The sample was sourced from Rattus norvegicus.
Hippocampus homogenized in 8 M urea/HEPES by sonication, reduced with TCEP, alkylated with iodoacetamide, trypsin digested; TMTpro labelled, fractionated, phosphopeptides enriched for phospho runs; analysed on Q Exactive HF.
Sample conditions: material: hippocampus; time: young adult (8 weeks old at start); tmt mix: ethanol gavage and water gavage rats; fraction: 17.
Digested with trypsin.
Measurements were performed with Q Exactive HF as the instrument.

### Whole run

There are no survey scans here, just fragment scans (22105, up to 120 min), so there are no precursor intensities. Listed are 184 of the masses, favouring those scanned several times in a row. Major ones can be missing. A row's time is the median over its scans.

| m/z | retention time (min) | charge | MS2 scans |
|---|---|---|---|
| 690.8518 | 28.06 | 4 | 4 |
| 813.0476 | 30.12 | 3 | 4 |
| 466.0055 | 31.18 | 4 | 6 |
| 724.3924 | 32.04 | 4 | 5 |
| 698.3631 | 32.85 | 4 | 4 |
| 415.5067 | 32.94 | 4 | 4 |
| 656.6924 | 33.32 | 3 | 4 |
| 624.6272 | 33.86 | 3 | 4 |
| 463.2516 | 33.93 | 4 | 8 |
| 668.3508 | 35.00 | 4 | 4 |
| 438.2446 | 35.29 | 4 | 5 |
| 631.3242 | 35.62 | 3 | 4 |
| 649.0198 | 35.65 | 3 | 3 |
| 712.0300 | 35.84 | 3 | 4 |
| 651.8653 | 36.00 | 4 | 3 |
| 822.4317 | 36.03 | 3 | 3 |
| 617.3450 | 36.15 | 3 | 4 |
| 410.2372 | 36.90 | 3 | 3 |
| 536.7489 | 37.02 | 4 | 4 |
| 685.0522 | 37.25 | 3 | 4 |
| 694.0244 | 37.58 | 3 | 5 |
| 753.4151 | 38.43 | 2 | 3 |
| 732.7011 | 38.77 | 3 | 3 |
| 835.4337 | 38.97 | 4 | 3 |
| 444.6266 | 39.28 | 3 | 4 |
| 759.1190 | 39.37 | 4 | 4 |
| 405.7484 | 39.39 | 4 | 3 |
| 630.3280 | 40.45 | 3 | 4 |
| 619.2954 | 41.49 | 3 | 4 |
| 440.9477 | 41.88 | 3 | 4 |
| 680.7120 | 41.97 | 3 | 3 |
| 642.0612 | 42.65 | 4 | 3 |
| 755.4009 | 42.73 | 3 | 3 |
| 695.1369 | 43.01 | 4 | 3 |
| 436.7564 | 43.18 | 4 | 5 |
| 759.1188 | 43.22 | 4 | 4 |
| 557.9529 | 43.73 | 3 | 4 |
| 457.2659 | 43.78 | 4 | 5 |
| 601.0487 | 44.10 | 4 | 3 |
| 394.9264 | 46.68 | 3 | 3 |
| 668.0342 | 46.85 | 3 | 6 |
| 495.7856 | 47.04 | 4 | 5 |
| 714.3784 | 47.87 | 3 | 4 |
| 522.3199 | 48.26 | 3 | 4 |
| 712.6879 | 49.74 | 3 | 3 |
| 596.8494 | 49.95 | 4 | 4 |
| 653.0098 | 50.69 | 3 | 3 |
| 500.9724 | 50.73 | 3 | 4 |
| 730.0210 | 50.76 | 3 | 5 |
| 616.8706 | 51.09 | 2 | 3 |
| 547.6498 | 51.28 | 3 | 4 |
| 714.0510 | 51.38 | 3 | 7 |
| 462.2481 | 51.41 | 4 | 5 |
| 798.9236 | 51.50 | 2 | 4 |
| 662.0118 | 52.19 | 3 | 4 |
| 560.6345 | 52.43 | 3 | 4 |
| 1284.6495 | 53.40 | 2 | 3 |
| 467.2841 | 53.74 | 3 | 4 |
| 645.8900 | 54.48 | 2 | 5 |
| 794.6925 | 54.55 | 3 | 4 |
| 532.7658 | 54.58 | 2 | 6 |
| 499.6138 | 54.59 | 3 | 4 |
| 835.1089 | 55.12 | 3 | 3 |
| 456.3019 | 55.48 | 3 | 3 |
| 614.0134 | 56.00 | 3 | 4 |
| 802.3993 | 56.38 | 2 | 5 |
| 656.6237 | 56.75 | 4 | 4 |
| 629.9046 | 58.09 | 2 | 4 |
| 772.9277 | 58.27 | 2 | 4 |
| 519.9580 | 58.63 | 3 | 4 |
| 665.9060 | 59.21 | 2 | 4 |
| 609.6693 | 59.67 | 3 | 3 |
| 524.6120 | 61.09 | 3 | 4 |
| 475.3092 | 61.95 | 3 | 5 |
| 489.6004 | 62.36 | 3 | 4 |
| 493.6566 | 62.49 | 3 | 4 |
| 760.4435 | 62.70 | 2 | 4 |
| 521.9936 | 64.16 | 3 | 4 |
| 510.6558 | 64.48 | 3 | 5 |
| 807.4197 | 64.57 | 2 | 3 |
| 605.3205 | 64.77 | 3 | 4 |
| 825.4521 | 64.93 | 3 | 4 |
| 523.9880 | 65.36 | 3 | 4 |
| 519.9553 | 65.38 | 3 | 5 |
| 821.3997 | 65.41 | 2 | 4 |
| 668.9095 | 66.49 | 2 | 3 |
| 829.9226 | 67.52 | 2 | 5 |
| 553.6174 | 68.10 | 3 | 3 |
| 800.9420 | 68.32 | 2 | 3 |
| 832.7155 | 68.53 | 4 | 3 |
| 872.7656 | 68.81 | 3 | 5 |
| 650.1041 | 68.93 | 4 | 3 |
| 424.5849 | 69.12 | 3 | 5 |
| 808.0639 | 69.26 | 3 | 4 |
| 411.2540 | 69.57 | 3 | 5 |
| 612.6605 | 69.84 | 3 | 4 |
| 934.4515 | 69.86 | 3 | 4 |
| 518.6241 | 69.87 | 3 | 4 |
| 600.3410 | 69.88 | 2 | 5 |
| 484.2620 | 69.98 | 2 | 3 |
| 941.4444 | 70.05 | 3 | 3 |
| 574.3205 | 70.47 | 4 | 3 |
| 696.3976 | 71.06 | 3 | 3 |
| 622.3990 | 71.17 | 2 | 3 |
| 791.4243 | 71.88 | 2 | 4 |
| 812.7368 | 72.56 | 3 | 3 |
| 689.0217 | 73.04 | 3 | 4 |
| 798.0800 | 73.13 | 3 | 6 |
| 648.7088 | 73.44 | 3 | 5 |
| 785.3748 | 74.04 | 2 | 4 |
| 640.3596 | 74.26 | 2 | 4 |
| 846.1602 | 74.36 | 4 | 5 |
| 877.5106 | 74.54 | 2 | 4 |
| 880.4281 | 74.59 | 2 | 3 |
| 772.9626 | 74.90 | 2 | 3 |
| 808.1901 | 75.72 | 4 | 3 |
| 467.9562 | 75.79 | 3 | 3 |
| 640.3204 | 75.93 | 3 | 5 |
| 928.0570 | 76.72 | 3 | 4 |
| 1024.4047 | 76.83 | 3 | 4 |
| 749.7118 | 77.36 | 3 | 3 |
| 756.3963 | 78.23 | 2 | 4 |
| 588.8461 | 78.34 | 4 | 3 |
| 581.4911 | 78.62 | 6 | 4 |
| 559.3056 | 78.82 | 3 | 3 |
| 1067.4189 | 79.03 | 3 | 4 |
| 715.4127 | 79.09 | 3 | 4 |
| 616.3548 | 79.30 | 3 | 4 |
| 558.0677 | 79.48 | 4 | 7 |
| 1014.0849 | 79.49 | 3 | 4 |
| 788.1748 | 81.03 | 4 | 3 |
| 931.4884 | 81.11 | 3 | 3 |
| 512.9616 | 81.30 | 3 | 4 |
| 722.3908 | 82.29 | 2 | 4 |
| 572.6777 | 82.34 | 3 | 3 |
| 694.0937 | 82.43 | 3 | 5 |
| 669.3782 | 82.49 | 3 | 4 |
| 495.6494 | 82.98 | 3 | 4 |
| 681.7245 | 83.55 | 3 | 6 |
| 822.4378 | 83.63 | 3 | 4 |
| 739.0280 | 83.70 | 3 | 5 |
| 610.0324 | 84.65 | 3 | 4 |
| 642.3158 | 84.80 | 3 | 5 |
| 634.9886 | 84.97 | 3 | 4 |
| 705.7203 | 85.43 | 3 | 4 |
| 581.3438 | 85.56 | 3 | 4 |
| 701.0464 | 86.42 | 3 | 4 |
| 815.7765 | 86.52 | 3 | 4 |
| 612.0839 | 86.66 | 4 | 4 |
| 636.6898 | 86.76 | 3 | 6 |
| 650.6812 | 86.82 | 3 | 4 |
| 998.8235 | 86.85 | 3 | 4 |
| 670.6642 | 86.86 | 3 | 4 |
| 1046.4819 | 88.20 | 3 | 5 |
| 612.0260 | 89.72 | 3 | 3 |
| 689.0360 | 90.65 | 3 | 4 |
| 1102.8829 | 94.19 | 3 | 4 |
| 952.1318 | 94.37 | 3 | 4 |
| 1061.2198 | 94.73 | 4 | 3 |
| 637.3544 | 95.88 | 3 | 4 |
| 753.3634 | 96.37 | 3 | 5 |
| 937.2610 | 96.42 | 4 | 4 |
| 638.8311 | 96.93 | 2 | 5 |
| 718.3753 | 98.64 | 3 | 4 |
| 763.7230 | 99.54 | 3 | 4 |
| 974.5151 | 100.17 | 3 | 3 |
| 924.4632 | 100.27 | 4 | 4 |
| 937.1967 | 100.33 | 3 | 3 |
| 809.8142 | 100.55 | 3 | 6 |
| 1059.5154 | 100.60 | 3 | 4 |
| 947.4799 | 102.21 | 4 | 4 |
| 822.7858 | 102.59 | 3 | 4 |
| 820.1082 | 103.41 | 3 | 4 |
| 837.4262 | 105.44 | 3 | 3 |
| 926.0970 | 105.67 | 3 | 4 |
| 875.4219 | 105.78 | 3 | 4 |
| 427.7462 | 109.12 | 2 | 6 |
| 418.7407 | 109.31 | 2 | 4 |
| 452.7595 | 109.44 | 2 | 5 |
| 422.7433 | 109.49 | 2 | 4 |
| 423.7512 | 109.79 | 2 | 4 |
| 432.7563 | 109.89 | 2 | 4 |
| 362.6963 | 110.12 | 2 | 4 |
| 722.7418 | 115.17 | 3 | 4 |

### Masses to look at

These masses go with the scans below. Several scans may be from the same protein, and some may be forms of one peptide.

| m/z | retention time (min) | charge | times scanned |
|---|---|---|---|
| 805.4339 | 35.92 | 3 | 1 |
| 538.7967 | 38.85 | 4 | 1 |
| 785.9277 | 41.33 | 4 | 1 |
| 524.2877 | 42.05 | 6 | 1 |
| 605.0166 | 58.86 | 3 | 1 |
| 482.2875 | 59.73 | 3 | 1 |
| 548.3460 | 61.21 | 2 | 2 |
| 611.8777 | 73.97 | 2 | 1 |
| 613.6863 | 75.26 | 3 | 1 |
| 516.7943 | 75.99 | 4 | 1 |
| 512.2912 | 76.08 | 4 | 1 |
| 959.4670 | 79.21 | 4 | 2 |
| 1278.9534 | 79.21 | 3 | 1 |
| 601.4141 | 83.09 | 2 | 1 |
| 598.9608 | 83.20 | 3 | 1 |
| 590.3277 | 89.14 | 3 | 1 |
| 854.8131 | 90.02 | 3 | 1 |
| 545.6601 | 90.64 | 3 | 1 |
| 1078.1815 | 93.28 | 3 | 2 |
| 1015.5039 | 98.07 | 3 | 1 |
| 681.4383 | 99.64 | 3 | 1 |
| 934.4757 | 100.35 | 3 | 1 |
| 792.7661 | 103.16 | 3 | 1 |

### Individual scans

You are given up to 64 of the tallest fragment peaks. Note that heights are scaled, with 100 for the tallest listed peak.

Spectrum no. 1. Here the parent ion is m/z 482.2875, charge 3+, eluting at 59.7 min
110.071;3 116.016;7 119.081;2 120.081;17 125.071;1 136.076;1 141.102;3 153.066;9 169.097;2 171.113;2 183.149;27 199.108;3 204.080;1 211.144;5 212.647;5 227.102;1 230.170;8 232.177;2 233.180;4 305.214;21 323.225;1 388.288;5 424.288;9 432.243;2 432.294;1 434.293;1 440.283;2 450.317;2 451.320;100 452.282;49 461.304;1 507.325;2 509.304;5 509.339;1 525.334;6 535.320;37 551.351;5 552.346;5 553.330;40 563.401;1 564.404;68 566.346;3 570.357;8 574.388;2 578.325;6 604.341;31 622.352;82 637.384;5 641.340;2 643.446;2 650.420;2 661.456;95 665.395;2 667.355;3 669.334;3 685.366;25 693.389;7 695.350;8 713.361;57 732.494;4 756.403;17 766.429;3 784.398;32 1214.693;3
Fragment annotation: y1 +K[TMTpro] 451.320 | y2 +L 564.404 | y3 +P 661.456 | y4 +A 732.494 | b1 +[TMTpro]-F 452.282 | b2 +T 553.330 | b3 +C[Carbamidomethyl] 713.361 | b4 +A 784.398 | y1-NH3 434.293 | y3-H2O 643.446 | b2-H2O 535.320 | b3-H2O 695.350 | a1 424.288 | a2 525.334 | a3 685.366 | a4 756.403 | internal AP-CO 141.102 | internal AP 169.097 | internal PL-CO 183.149 | internal PL 211.144 | Imm-F 120.081 | tag ion 305.214
First choice: [TMTpro]-FTC[Carbamidomethyl]APLK[TMTpro]
Probability correct: 99%

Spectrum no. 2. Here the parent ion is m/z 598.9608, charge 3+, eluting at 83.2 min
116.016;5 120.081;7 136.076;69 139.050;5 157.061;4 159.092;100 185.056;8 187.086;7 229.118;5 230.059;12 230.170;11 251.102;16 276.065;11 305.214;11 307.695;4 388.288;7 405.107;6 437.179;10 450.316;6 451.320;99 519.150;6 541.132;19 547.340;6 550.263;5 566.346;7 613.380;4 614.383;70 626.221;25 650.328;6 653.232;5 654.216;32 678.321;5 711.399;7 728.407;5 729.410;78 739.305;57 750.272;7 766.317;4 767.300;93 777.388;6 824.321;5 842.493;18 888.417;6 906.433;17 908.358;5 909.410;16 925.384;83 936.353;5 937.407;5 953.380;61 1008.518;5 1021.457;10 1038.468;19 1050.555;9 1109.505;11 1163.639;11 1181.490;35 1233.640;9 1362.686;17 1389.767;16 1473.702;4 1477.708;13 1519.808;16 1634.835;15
Fragment annotation: nothing assigned
First choice: unknown

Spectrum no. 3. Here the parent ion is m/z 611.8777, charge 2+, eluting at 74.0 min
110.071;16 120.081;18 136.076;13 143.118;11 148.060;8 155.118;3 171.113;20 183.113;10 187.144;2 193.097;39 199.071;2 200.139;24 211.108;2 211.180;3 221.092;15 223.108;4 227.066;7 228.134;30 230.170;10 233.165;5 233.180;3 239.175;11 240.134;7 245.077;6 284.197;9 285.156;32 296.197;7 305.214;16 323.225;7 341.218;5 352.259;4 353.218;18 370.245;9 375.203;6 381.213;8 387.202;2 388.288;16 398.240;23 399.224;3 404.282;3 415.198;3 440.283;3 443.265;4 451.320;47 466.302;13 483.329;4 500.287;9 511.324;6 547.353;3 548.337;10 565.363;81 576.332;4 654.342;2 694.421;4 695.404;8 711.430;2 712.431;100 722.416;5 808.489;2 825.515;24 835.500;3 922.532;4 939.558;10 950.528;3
Fragment annotation: y1 +K[TMTpro] 451.320 | y2 +N 565.363 | y3 +F 712.431 | y4 +L 825.515 | y5 +N 939.558 | b2 +IG 171.113 | b3 +L 284.197 | b4 +N 398.240 | b5 +L 511.324 | y2-H2O 547.353 | y2-NH3 548.337 | y3-H2O 694.421 | y3-NH3 695.404 | y4-NH3 808.489 | y5-NH3 922.532 | b4-NH3 381.213 | a2 143.118 | a4 370.245 | a5 483.329 | internal LN-CO 200.139 | internal LN 228.134 | internal GLN 285.156 | internal LNL 341.218 | internal NLF 375.203 | Imm-F 120.081 | tag ion 305.214
First choice: IGLNLFNK[TMTpro]
Probability correct: 99%

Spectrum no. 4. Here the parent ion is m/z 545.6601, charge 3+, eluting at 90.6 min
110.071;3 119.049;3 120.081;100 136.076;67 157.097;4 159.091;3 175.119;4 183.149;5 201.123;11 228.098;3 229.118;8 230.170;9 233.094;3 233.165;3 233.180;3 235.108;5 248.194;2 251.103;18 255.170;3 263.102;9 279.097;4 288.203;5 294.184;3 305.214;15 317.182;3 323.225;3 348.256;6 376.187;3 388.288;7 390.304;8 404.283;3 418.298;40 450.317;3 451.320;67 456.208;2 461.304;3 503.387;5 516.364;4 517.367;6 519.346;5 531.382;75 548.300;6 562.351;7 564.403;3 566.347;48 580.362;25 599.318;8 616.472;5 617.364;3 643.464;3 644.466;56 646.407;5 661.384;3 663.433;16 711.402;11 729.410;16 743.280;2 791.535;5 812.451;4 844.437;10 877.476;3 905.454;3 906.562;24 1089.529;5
Fragment annotation: y1 +K[TMTpro] 451.320 | y2 +D 566.347 | y3 +Y 729.410 | y4 +D 844.437 | b1 +[TMTpro]-L 418.298 | b2 +L 531.382 | b3 +L 644.466 | b4 +F 791.535 | b5 +D 906.562 | y3-H2O 711.402 | a1 390.304 | a2 503.387 | a3 616.472 | internal FD-CO 235.108 | internal DY-CO 251.103 | internal FD 263.102 | internal DY 279.097 | internal LFD 376.187 | Imm-F 120.081 | Imm-Y 136.076 | tag ion 305.214
First choice: [TMTpro]-LLLFDYDK[TMTpro]
Probability correct: 99%

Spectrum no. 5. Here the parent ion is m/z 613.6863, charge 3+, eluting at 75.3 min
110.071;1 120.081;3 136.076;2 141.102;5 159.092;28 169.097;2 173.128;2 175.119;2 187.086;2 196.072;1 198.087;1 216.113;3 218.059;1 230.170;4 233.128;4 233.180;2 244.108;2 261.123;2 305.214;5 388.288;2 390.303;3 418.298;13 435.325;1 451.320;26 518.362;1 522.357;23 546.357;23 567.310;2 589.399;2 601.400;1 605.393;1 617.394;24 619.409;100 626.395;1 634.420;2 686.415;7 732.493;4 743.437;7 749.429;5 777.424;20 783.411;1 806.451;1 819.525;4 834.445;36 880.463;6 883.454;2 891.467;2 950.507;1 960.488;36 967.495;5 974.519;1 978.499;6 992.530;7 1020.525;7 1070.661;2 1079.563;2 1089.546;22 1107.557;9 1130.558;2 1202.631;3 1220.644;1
Fragment annotation: y1 +K[TMTpro] 451.320 | y2 +A 522.357 | y3 +P 619.409 | y4 +L 732.493 | y5 +S 819.525 | b1 +[TMTpro]-L 418.298 | b2 +Q 546.357 | b3 +A 617.394 | b4 +C[Carbamidomethyl] 777.424 | b5 +G 834.445 | b6 +W 1020.525 | b7 +S 1107.557 | b8 +L 1220.644 | y3-H2O 601.400 | b7-H2O 1089.546 | b8-H2O 1202.631 | a1 390.303 | a2 518.362 | a3 589.399 | a4 749.429 | a5 806.451 | a6 992.530 | a7 1079.563 | internal PA-CO 141.102 | internal PA 169.097 | internal GW-CO 216.113 | internal C[Carbamidomethyl]G 218.059 | internal GW 244.108 | Imm-W 159.092 | tag ion 305.214
First choice: [TMTpro]-LQAC[Carbamidomethyl]GWSLPAK[TMTpro]
Probability correct: 99%

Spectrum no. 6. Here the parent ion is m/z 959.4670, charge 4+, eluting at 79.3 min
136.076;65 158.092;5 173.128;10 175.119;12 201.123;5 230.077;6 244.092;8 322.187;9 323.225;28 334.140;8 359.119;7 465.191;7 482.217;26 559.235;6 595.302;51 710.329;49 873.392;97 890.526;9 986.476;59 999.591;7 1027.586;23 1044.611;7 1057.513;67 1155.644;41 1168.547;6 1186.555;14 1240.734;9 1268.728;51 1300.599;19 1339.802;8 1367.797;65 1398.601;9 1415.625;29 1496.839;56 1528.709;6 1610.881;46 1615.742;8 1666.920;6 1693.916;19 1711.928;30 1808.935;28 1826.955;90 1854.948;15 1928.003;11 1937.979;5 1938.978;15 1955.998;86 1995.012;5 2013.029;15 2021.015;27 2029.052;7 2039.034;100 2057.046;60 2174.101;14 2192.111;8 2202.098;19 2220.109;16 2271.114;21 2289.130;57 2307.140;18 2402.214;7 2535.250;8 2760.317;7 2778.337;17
Fragment annotation: y1 +R 175.119 | y2 +F 322.187 | y3 +C[Carbamidomethyl] 482.217 | y4 +I 595.302 | y5 +D 710.329 | y6 +Y 873.392 | y7 +L 986.476 | y8 +A 1057.513 | y9 +E 1186.555 | y10 +N 1300.599 | y11 +D 1415.625 | y12 +I 1528.709 | y13 +S 1615.742 | b6 890.526 | b7 +H 1027.586 | b8 +Q 1155.644 | b9 +L 1268.728 | b10 +V 1367.797 | b11 +E 1496.839 | b12 +N 1610.881 | b13 +T 1711.928 | b14 +D 1826.955 | b15 +E 1955.998 | b16 +T 2057.046 | b17 +Y 2220.109 | b18 +S 2307.140 | b20 +ID 2535.250 | b22 +NE 2778.337 | y1-NH3 158.092 | y3-NH3 465.191 | y9-H2O 1168.547 | y11-NH3 1398.601 | b13-H2O 1693.916 | b14-H2O 1808.935 | b15-H2O 1937.979 | b15-NH3 1938.978 | b16-H2O 2039.034 | b17-H2O 2202.098 | b18-H2O 2289.130 | b19-H2O 2402.214 | b22-H2O 2760.317 | a7 999.591 | a9 1240.734 | a10 1339.802 | a15 1928.003 | a16 2029.052 | a17 2192.111 | internal LS-CO 173.128 | internal LS 201.123 | internal DN 230.077 | internal EN 244.092 | internal DNE 359.119 | Imm-Y 136.076
First choice: [TMTpro]-NATLSVHQLVENTDETYSIDNEALYDIC[Carbamidomethyl]FR
Probability correct: 99%

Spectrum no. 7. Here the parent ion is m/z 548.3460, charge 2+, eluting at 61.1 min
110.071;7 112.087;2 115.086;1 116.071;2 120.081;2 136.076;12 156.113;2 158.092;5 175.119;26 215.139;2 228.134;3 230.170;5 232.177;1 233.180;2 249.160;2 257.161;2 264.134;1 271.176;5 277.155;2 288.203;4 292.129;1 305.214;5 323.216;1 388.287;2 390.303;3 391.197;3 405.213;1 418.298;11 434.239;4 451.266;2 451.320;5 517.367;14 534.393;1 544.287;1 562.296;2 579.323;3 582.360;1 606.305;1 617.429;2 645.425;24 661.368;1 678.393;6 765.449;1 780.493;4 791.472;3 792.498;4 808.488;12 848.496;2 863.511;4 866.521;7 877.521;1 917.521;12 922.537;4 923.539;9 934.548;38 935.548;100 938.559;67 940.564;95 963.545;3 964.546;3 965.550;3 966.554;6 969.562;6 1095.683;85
Fragment annotation: nothing assigned
First choice: no reliable match

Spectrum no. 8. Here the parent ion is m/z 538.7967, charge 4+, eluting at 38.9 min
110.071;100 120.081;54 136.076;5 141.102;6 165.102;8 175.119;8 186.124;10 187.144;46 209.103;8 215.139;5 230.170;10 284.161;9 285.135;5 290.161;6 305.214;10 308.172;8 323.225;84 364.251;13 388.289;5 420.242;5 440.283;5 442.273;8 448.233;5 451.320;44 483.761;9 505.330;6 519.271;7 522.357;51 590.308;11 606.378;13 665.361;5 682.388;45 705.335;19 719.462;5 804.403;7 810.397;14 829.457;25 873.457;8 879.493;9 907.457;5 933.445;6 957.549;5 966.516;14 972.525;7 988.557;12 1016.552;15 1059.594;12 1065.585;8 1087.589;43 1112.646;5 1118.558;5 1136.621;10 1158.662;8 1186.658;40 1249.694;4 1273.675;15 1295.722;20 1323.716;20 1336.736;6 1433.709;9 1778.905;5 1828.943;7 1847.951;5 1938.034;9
Fragment annotation: y1 +K[TMTpro] 451.320 | y2 +A 522.357 | y3 +C[Carbamidomethyl] 682.388 | y4 +F 829.457 | y5 +H 966.516 | y5²⁺ 483.761 | y6 +V 1065.585 | y7 +A 1136.621 | y8 +H 1273.675 | y9 +C[Carbamidomethyl] 1433.709 | b3 +[TMTpro]-TLS 606.378 | b4 +L 719.462 | b5 +C[Carbamidomethyl] 879.493 | b6 +H 1016.552 | b7 +A 1087.589 | b8 +V 1186.658 | b9 +H 1323.716 | y2-NH3 505.330 | y3-NH3 665.361 | a6 988.557 | a7 1059.594 | a8 1158.662 | a9 1295.722 | internal HA 209.103 | internal HF 285.135 | internal HAV 308.172 | Imm-H 110.071 | Imm-F 120.081 | tag ion 305.214
First choice: [TMTpro]-TLSLC[Carbamidomethyl]HAVHFC[Carbamidomethyl]AK[TMTpro]
Probability correct: 99%

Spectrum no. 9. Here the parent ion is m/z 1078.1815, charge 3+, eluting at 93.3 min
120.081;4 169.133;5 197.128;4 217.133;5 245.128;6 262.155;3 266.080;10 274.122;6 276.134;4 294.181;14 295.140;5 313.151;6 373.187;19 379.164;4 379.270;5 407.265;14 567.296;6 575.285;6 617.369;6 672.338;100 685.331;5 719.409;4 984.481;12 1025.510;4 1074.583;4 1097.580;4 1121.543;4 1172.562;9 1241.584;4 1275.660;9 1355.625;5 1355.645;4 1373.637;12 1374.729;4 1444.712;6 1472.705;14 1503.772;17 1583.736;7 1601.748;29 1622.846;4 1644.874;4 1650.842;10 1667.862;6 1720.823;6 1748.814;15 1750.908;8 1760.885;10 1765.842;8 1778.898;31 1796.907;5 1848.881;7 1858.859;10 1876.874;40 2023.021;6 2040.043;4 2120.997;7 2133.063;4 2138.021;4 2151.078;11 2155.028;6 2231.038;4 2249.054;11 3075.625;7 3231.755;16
Fragment annotation: nothing assigned
First choice: not identified

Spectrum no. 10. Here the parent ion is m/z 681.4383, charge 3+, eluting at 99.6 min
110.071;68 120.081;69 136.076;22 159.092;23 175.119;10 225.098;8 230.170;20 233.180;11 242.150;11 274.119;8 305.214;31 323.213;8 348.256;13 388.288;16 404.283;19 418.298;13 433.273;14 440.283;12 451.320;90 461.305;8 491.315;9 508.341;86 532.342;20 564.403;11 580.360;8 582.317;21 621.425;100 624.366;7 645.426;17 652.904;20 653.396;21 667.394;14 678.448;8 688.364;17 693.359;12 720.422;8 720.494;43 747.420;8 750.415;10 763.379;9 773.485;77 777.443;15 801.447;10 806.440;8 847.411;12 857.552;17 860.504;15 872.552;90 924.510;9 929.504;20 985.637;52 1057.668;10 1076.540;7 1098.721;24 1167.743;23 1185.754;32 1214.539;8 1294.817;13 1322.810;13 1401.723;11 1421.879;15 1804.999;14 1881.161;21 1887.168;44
Fragment annotation: y1 +K[TMTpro] 451.320 | y2 +G 508.341 | y3 +L 621.425 | y4 +V 720.494 | y5 +H 857.552 | y7 +LS 1057.668 | b1 +[TMTpro]-L 418.298 | b2 +N 532.342 | b3 +L 645.426 | b4 +Q 773.485 | b5 +V 872.552 | b6 +L 985.637 | b7 +L 1098.721 | b8 +S 1185.754 | b9 +H 1322.810 | b10 +V 1421.879 | y2-NH3 491.315 | b8-H2O 1167.743 | b9-H2O²⁺ 652.904 | b9-NH3²⁺ 653.396 | a9 1294.817 | internal SH 225.098 | internal LQ 242.150 | Imm-H 110.071 | tag ion 305.214
First choice: [TMTpro]-LNLQVLLSHVLGK[TMTpro]
Probability correct: 99%

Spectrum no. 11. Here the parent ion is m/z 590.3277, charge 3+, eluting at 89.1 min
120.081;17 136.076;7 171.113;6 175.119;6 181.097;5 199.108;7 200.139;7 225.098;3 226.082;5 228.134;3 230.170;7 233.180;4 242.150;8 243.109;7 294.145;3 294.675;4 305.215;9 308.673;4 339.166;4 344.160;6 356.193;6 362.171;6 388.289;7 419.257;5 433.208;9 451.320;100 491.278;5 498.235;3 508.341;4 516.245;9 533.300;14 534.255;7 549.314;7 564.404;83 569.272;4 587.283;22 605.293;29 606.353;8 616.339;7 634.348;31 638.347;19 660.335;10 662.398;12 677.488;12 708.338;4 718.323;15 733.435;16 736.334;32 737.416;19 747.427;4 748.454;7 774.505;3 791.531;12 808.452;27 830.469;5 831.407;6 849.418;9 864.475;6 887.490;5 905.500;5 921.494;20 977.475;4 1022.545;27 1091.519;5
Fragment annotation: y1 +R 175.119 | y4 +NFI 549.314 | y5 +L 662.398 | y6 +A 733.435 | y7 +M 864.475 | y8 +G 921.494 | y9 +T 1022.545 | b2 +[TMTpro]-GG 419.257 | b3 +N 533.300 | b4 +T 634.348 | b5 +L 747.427 | b7 +TG 905.500 | b4-H2O 616.339 | b6-H2O 830.469 | b7-H2O 887.490 | a4 606.353 | Imm-F 120.081 | tag ion 305.215
First choice: [TMTpro]-GGNTLTGMALNFIR
Probability correct: 99%

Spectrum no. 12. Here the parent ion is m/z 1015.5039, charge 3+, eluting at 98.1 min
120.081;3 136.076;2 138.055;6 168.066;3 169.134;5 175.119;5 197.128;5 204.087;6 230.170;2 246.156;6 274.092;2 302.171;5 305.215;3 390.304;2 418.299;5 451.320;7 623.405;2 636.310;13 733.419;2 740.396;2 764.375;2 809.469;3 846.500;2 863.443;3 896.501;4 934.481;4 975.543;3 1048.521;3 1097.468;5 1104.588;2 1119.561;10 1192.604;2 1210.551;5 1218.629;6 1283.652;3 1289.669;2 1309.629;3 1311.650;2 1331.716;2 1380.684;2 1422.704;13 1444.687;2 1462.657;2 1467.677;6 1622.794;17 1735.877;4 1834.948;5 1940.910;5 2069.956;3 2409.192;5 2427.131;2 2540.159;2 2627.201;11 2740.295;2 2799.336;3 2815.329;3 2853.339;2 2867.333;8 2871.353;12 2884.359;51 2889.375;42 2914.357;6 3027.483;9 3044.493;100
Fragment annotation: nothing assigned
First choice: unknown

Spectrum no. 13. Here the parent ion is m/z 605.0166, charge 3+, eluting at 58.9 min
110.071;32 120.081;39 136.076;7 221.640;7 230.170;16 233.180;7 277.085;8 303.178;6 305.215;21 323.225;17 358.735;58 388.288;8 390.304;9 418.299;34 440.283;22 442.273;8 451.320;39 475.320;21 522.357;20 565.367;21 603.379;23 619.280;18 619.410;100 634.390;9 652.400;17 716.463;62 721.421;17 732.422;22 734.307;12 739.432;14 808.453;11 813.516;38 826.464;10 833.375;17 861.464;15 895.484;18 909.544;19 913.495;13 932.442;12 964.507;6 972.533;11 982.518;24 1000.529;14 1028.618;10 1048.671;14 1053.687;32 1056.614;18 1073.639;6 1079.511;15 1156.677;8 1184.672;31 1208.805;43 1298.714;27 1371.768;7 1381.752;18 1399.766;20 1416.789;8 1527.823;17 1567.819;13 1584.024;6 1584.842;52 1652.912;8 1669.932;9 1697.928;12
Fragment annotation: y1 +K[TMTpro] 451.320 | y2 +A 522.357 | y3 +P 619.410 | y4 +P 716.463 | y4²⁺ 358.735 | y5 +P 813.516 | b1 +[TMTpro]-L 418.299 | b2 +F 565.367 | b3 +S 652.400 | b4 +S 739.432 | b5 +S 826.464 | b6 +S 913.495 | b7 +S 1000.529 | b3-H2O 634.390 | b4-H2O 721.421 | b5-H2O 808.453 | b6-H2O 895.484 | b7-H2O 982.518 | a1 390.304 | a7 972.533 | Imm-F 120.081 | tag ion 305.215
First choice: [TMTpro]-LFSSSSSPPPAK[TMTpro]
Probability correct: 99%

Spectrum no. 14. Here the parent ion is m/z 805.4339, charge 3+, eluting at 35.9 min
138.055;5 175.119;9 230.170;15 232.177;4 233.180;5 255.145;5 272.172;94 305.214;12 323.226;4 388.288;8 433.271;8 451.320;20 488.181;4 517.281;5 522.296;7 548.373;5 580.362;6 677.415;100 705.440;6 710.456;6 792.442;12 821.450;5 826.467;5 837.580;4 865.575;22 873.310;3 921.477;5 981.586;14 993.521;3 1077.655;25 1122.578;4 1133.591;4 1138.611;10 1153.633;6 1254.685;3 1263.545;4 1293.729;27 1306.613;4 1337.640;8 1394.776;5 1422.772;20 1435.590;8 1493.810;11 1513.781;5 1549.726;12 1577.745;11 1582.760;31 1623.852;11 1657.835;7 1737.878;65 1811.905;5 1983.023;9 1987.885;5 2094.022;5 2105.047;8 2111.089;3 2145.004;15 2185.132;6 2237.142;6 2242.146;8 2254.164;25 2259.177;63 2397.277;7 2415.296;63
Fragment annotation: y1 +K[TMTpro] 451.320 | y2 +E 580.362 | y3 +P 677.415 | y4 +D 792.442 | y5 +E 921.477 | y9 1337.640 | y11 +PD 1549.726 | b1 +[TMTpro]-Q 433.271 | b2 +K[TMTpro] 865.575 | b4 +PD 1077.655 | b6 +TD 1293.729 | b7 +E 1422.772 | b8 +A 1493.810 | b10 +ED 1737.878 | a2 837.580 | a7 1394.776 | tag ion 305.214
First choice: [TMTpro]-QK[TMTpro]PDTDEAEDPEK[TMTpro]
Probability correct: 99%

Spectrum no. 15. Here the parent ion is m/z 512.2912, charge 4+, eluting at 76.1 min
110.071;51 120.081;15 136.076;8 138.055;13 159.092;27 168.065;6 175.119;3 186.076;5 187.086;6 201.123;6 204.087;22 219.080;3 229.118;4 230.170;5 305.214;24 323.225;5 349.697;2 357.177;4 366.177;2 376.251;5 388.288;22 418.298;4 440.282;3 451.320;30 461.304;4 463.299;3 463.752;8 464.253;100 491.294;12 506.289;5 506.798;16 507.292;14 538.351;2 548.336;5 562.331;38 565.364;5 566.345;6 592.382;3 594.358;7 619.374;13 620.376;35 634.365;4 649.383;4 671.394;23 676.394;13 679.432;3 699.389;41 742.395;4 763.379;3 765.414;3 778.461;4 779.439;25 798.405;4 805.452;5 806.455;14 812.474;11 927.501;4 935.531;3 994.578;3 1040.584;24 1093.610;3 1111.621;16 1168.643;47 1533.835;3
Fragment annotation: y1 +K[TMTpro] 451.320 | y2 +N 565.364 | y4 +MT[Dehydrated] 779.439 | y6 +GV 935.531 | b1 +[TMTpro]-W 491.294 | b2 +A 562.331 | b3 +H 699.389 | b4 +L 812.474 | b5 +D 927.501 | b5²⁺ 464.253 | b6 +I 1040.584 | b7 +A 1111.621 | b8 +G 1168.643 | b9²⁺ +V 634.365 | y2-NH3 548.336 | b7-H2O 1093.610 | a1 463.299 | a3 671.394 | internal LD-CO 201.123 | internal LD 229.118 | internal DIAG 357.177 | internal HLD 366.177 | Imm-H 110.071 | Imm-W 159.092 | tag ion 305.214
First choice: [TMTpro]-WAHLDIAGVMT[Dehydrated]NK[TMTpro]
Probability correct: 70%

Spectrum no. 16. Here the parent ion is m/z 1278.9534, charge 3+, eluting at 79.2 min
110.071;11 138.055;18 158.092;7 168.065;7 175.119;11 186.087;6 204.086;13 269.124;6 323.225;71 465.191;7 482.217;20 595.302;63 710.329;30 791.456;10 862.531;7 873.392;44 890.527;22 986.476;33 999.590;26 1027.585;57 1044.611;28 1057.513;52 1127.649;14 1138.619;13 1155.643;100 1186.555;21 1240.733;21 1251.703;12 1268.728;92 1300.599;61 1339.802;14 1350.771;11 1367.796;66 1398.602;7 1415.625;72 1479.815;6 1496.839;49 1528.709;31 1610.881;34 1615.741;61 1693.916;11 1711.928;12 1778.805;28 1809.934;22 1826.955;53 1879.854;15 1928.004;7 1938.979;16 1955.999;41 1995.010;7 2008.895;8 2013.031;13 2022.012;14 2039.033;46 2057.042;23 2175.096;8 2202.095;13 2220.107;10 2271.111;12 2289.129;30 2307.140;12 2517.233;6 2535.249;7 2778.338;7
Same neutral mass as scan 6, in a different charge state and at about the same time. Recurring here: scan 6's y6, y7, y8, y9, y10, y11, y12 and y13.
Fragment annotation: y1 +R 175.119 | y3 +C[Carbamidomethyl]F 482.217 | y4 +I 595.302 | y5 +D 710.329 | y6 +Y 873.392 | y7 +L 986.476 | y8 +A 1057.513 | y9 +E 1186.555 | y10 +N 1300.599 | y11 +D 1415.625 | y12 +I 1528.709 | y13 +S 1615.741 | y14 +Y 1778.805 | y15 +T 1879.854 | y16 +E 2008.895 | b5 791.456 | b6 +V 890.527 | b7 +H 1027.585 | b8 +Q 1155.643 | b9 +L 1268.728 | b10 +V 1367.796 | b11 +E 1496.839 | b12 +N 1610.881 | b13 +T 1711.928 | b14 +D 1826.955 | b15 +E 1955.999 | b16 +T 2057.042 | b17 +Y 2220.107 | b18 +S 2307.140 | b20 +ID 2535.249 | b22 +NE 2778.338 | y1-NH3 158.092 | y3-NH3 465.191 | y11-NH3 1398.602 | b8-NH3 1138.619 | b9-NH3 1251.703 | b10-NH3 1350.771 | b11-NH3 1479.815 | b13-H2O 1693.916 | b14-NH3 1809.934 | b15-NH3 1938.979 | b16-H2O 2039.033 | b17-H2O 2202.095 | b18-H2O 2289.129 | b20-H2O 2517.233 | a6 862.531 | a7 999.590 | a8 1127.649 | a9 1240.733 | a10 1339.802 | a15 1928.004 | Imm-H 110.071
First choice: [TMTpro]-NATLSVHQLVENTDETYSIDNEALYDIC[Carbamidomethyl]FR
Probability correct: 99%

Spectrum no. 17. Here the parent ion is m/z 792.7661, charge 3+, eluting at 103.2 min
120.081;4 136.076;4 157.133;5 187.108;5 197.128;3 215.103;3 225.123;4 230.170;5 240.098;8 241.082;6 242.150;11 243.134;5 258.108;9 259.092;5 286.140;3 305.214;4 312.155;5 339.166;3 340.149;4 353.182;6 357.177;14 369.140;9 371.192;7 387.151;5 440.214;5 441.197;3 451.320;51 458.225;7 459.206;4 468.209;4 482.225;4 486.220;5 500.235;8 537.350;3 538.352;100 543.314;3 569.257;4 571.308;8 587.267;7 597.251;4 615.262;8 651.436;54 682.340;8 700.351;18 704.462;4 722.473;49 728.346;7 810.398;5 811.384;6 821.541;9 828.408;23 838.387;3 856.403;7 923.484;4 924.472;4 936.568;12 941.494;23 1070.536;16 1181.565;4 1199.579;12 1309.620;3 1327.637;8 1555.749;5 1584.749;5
Fragment annotation: y1 +K[TMTpro] 451.320 | y2 +S 538.352 | y3 +L 651.436 | y4 +A 722.473 | y5 +V 821.541 | y6 +D 936.568 | b2 +LQ 242.150 | b3 +D 357.177 | b4 +T 458.225 | b5 +L 571.308 | b6 +E 700.351 | b7 +Q 828.408 | b8 +I 941.494 | b9 +E 1070.536 | b10 +E 1199.579 | b11 +Q 1327.637 | b13 +LD 1555.749 | y4-H2O 704.462 | b2-NH3 225.123 | b3-H2O 339.166 | b3-NH3 340.149 | b4-H2O 440.214 | b4-NH3 441.197 | b6-H2O 682.340 | b7-H2O 810.398 | b7-NH3 811.384 | b8-H2O 923.484 | b8-NH3 924.472 | b10-H2O 1181.565 | b11-H2O 1309.620 | a5 543.314 | internal DV-CO 187.108 | internal DV 215.103 | internal EQ-H2O 240.098 | internal EE-H2O 241.082 | internal LE 243.134 | internal EQ 258.108 | internal EE 259.092 | internal DVA 286.140 | internal LEQ-H2O 353.182 | internal EEQ-H2O 369.140 | internal LEQ 371.192 | internal EEQ 387.151 | internal DTLE 459.206 | internal EQLD 486.220 | internal EQIE 500.235 | tag ion 305.214
First choice: LQDTLEQIEEQLDVALSK[TMTpro]
Probability correct: 98%

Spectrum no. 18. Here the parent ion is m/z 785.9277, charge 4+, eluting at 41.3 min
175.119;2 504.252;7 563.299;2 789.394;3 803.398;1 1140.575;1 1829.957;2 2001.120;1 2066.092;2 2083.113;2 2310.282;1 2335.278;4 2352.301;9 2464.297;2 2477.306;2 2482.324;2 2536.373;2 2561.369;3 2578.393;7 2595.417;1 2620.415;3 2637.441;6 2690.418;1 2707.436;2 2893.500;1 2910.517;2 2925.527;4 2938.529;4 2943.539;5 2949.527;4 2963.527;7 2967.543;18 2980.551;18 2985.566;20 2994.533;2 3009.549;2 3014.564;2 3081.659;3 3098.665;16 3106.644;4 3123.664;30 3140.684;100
Fragment annotation: y1 +R 175.119 | y5 504.252 | y8 +AIN[Deamidated] 803.398 | y11 +SHL 1140.575 | y17 1829.957 | y19 +PR 2083.113 | y21 +LR 2352.301 | y23 +PE 2578.393 | y24 +E 2707.436 | b2 +[TMTpro]-EE 563.299 | b4 +PE 789.394 | b14 2001.120 | b20 2637.441 | y19-NH3 2066.092 | y21-NH3 2335.278 | y22-NH3 2464.297 | y23-NH3 2561.369 | y24-NH3 2690.418 | b20-NH3 2620.415 | b24-NH3 2949.527 | precursor 3140.684
First choice: [TMTpro]-EEPELRPRPPRPLESHLAIN[Deamidated]GSANR
Probability correct: 85%

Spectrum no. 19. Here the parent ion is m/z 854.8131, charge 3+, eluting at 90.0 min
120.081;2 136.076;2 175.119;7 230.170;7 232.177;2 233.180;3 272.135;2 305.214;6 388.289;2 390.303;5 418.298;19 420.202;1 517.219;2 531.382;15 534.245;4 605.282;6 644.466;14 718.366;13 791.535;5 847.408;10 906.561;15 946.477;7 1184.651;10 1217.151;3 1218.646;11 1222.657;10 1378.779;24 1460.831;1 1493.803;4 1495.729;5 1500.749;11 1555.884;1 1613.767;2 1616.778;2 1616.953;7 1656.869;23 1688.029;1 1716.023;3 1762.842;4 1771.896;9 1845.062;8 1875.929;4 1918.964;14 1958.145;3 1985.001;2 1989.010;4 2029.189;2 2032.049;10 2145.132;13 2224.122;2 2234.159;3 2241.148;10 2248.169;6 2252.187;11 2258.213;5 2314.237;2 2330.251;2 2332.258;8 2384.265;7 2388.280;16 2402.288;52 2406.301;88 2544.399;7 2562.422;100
Relative to scan 4, the neutral mass is about 927.46 Da heavier. The peaks in common include that scan's b1, b2, b3, b4 and b5. Moved by the same mass: that scan's y1 to 1378.779 (y9 here), y2 to 1493.803 (y10 here), y3 to 1656.869 (y11 here), y4 to 1771.896 (y12 here).
Fragment annotation: y1 +R 175.119 | y3 +MN 420.202 | y4 +N 534.245 | y5 +A 605.282 | y6 +L 718.366 | y7 +E 847.408 | y8 +V 946.477 | y9 +K[TMTpro] 1378.779 | y10 +D 1493.803 | y11 +Y 1656.869 | y12 +D 1771.896 | y13 +F 1918.964 | y14 +L 2032.049 | y15 +L 2145.132 | b1 +[TMTpro]-L 418.298 | b2 +L 531.382 | b3 +L 644.466 | b4 +F 791.535 | b5 +D 906.561 | b7 +YD 1184.651 | b8 +K[TMTpro] 1616.953 | b9 +V 1716.023 | b10 +E 1845.062 | b11 +L 1958.145 | b12 +A 2029.189 | y2-NH3 272.135 | y4-NH3 517.219 | a1 390.303 | a9 1688.029 | precursor 2562.422 | Imm-F 120.081 | Imm-Y 136.076 | tag ion 305.214
First choice: [TMTpro]-LLLFDYDK[TMTpro]VELANMNR
Probability correct: 99%

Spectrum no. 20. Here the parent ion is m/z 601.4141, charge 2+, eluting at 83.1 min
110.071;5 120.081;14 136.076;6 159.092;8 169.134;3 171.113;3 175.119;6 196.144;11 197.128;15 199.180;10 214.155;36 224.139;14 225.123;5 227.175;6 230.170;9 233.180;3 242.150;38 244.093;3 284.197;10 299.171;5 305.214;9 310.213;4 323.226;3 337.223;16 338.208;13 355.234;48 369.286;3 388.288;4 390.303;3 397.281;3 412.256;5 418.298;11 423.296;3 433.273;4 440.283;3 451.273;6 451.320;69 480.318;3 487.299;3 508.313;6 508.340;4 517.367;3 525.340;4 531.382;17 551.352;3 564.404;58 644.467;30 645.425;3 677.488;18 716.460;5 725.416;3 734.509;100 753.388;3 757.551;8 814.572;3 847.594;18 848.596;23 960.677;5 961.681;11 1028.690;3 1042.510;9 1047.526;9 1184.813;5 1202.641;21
Fragment annotation: y1 +K[TMTpro] 451.320 | y2 +L 564.404 | y3 +L 677.488 | y4 +G 734.509 | y5 +I 847.594 | y6 +L 960.677 | b2 +QL 242.150 | b3 +L 355.234 | b5 +IG 525.340 | b2-H2O 224.139 | b2-NH3 225.123 | b3-H2O 337.223 | b3-NH3 338.208 | b5-NH3 508.313 | a2 214.155 | internal IG 171.113 | internal LL-CO 199.180 | internal LL 227.175 | internal LIG 284.197 | internal LLIG 397.281 | tag ion 305.214
First choice: QLLIGLLK[TMTpro]
Probability correct: 99%

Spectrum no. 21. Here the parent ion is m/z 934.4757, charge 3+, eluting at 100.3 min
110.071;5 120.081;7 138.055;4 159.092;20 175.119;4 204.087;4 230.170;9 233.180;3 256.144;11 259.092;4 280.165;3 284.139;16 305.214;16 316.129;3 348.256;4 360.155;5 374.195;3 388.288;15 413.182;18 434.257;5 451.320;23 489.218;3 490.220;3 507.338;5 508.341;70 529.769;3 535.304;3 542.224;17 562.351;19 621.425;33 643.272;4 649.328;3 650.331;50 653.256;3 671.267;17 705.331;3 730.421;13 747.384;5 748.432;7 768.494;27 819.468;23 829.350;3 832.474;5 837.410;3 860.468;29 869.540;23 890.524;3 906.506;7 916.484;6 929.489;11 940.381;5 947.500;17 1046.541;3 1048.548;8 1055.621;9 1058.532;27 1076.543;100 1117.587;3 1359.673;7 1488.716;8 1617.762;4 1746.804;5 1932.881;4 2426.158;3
Fragment annotation: y1 +K[TMTpro] 451.320 | y2 +G 508.341 | y3 +L 621.425 | y4 +F 768.494 | y5 +T 869.540 | y6 +W 1055.621 | b1 +[TMTpro]-E 434.257 | b2 +T 535.304 | b3 +D 650.331 | b4 +P 747.384 | b5 +L 860.468 | b6 +S 947.500 | b7 +E 1076.543 | b9 +PW 1359.673 | b10 +E 1488.716 | b11 +E 1617.762 | b12 +E 1746.804 | b13 +W 1932.881 | b6-H2O 929.489 | b7-H2O 1058.532 | a5 832.474 | a7 1048.548 | internal PW-CO 256.144 | internal EE 259.092 | internal PW 284.139 | internal WE 316.129 | internal EPW 413.182 | internal EPWE 542.224 | internal PWEEE 671.267 | Imm-F 120.081 | Imm-W 159.092 | tag ion 305.214
First choice: [TMTpro]-ETDPLSEPWEEEWTFLGK[TMTpro]
Probability correct: 99%

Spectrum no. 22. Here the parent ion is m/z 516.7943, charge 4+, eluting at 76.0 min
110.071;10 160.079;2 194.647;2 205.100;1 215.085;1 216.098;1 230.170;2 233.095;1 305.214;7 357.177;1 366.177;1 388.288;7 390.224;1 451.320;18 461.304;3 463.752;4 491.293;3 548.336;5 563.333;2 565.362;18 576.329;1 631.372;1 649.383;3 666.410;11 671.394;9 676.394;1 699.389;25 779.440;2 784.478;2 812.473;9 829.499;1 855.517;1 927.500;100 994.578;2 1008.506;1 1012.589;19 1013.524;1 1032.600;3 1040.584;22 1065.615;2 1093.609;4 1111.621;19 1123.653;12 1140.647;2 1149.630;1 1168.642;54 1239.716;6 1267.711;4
Fragment annotation: y1 +K[TMTpro] 451.320 | y2 +N 565.362 | y3 +T 666.410 | b1 +[TMTpro]-W 491.293 | b3 +AH 699.389 | b4 +L 812.473 | b5 +D 927.500 | b6 +I 1040.584 | b7 +A 1111.621 | b8 +G 1168.642 | b9 +V 1267.711 | y2-NH3 548.336 | y3-NH3 649.383 | y4-H2O 779.440 | y4-H2O²⁺ 390.224 | b7-H2O 1093.609 | a3 671.394 | a4 784.478 | a6 1012.589 | a8 1140.647 | a9 1239.716 | internal MT-CO 205.100 | internal MT-H2O 215.085 | internal TN 216.098 | internal MT 233.095 | internal DIAG 357.177 | internal HLD 366.177 | Imm-H 110.071 | tag ion 305.214
First choice: [TMTpro]-WAHLDIAGVMTNK[TMTpro]
Probability correct: 99%

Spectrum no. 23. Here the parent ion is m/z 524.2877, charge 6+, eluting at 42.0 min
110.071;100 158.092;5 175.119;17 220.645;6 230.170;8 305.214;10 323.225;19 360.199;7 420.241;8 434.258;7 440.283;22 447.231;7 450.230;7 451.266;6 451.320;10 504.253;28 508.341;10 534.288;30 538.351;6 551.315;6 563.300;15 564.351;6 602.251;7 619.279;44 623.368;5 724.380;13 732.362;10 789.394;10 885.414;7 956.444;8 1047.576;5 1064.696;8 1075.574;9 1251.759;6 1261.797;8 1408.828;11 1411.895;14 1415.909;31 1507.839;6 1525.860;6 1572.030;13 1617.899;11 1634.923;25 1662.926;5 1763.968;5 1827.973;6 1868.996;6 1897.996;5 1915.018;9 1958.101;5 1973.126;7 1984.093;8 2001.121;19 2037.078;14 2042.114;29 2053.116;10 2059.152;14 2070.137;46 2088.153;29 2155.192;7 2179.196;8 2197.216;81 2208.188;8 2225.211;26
The same neutral mass as scan 18, in a different charge state. The peaks in common include scan 18's b2, b4, b14, y1 and y5.
Fragment annotation: y1 +R 175.119 | y3 +AN 360.199 | y4 +S 447.231 | y5 +G 504.253 | y6 +N[Deamidated] 619.279 | y7 +I 732.362 | b1 +[TMTpro]-E 434.258 | b2 +E 563.300 | b4 +PE 789.394 | b14 2001.121 | b15 +S 2088.153 | b16 +H 2225.211 | y1-NH3 158.092 | y6-NH3 602.251 | y9-NH3²⁺ 450.230 | b14-NH3 1984.093 | b15-H2O 2070.137 | b16-NH3 2208.188 | a14 1973.126 | a16 2197.216 | Imm-H 110.071 | tag ion 305.214
First choice: [TMTpro]-EEPELRPRPPRPLESHLAIN[Deamidated]GSANR
Probability correct: 99%

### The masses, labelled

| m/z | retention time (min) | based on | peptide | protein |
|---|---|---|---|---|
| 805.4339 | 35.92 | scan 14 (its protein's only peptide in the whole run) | [TMTpro]-QK[TMTpro]PDTDEAEDPEK[TMTpro] | Ddx23 (rests on one peptide) |
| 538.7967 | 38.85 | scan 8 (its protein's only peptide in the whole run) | [TMTpro]-TLSLC[Carbamidomethyl]HAVHFC[Carbamidomethyl]AK[TMTpro] | Dap3 (rests on one peptide) |
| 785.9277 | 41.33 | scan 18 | [TMTpro]-EEPELRPRPPRPLESHLAIN[Deamidated]GSANR | Iqsec1 |
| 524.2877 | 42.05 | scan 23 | [TMTpro]-EEPELRPRPPRPLESHLAIN[Deamidated]GSANR | Iqsec1 |
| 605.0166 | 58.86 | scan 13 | [TMTpro]-LFSSSSSPPPAK[TMTpro] | Mapk8ip3 |
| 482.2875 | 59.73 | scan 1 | [TMTpro]-FTC[Carbamidomethyl]APLK[TMTpro] | Metaxin (A6J6C9) |
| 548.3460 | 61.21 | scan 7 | unlabelled | - |
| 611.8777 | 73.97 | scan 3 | IGLNLFNK[TMTpro] | Iqsec1 |
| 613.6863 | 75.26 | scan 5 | [TMTpro]-LQAC[Carbamidomethyl]GWSLPAK[TMTpro] | Mapk8ip3 |
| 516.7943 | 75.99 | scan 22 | [TMTpro]-WAHLDIAGVMTNK[TMTpro] | Lap3 |
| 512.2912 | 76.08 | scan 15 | [TMTpro]-WAHLDIAGVMT[Dehydrated]NK[TMTpro] (uncertain) | Lap3, if the peptide is right |
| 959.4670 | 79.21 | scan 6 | [TMTpro]-NATLSVHQLVENTDETYSIDNEALYDIC[Carbamidomethyl]FR | Tubb2a |
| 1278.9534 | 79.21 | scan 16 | [TMTpro]-NATLSVHQLVENTDETYSIDNEALYDIC[Carbamidomethyl]FR | Tubb2a |
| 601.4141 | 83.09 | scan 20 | QLLIGLLK[TMTpro] | Vps50 |
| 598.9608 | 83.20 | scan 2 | unlabelled | - |
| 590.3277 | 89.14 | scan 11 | [TMTpro]-GGNTLTGMALNFIR | Col12a1 |
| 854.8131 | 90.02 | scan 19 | [TMTpro]-LLLFDYDK[TMTpro]VELANMNR | Uba5 |
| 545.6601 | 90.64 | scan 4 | [TMTpro]-LLLFDYDK[TMTpro] | Uba5 |
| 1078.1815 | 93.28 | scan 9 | unlabelled | - |
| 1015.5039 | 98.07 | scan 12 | unlabelled | - |
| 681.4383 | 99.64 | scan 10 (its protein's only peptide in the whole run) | [TMTpro]-LNLQVLLSHVLGK[TMTpro] | RCG51764, isoform CRA_e (A6K3C3) (rests on one peptide) |
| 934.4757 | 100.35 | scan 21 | [TMTpro]-ETDPLSEPWEEEWTFLGK[TMTpro] | Map4k2 |
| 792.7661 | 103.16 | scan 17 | LQDTLEQIEEQLDVALSK[TMTpro] | Vps50 |

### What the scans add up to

- Scans 3, 18 and 23: 2 peptides of IQ motif and SEC7 domain-containing protein 1 (Iqsec1, A0A0G2JUG7). These scans cover residues 432-456 and 529-536 of its 962 residues.
- Scans 4 and 19: 2 peptides of Ubiquitin-like modifier-activating enzyme 5 (Uba5, Q5M7A4). These scans cover residues 98-113 of its 403 residues.
- Scans 5 and 13: 2 peptides of C-Jun-amino-terminal kinase-interacting protein 3 (Mapk8ip3, E9PSK7). These scans cover residues 565-576 and 647-657 of its 1322 residues.
- Scans 17 and 20: 2 peptides of Syndetin (Vps50, F1LSG8). These scans cover residues 165-172 and 226-243 of its 964 residues.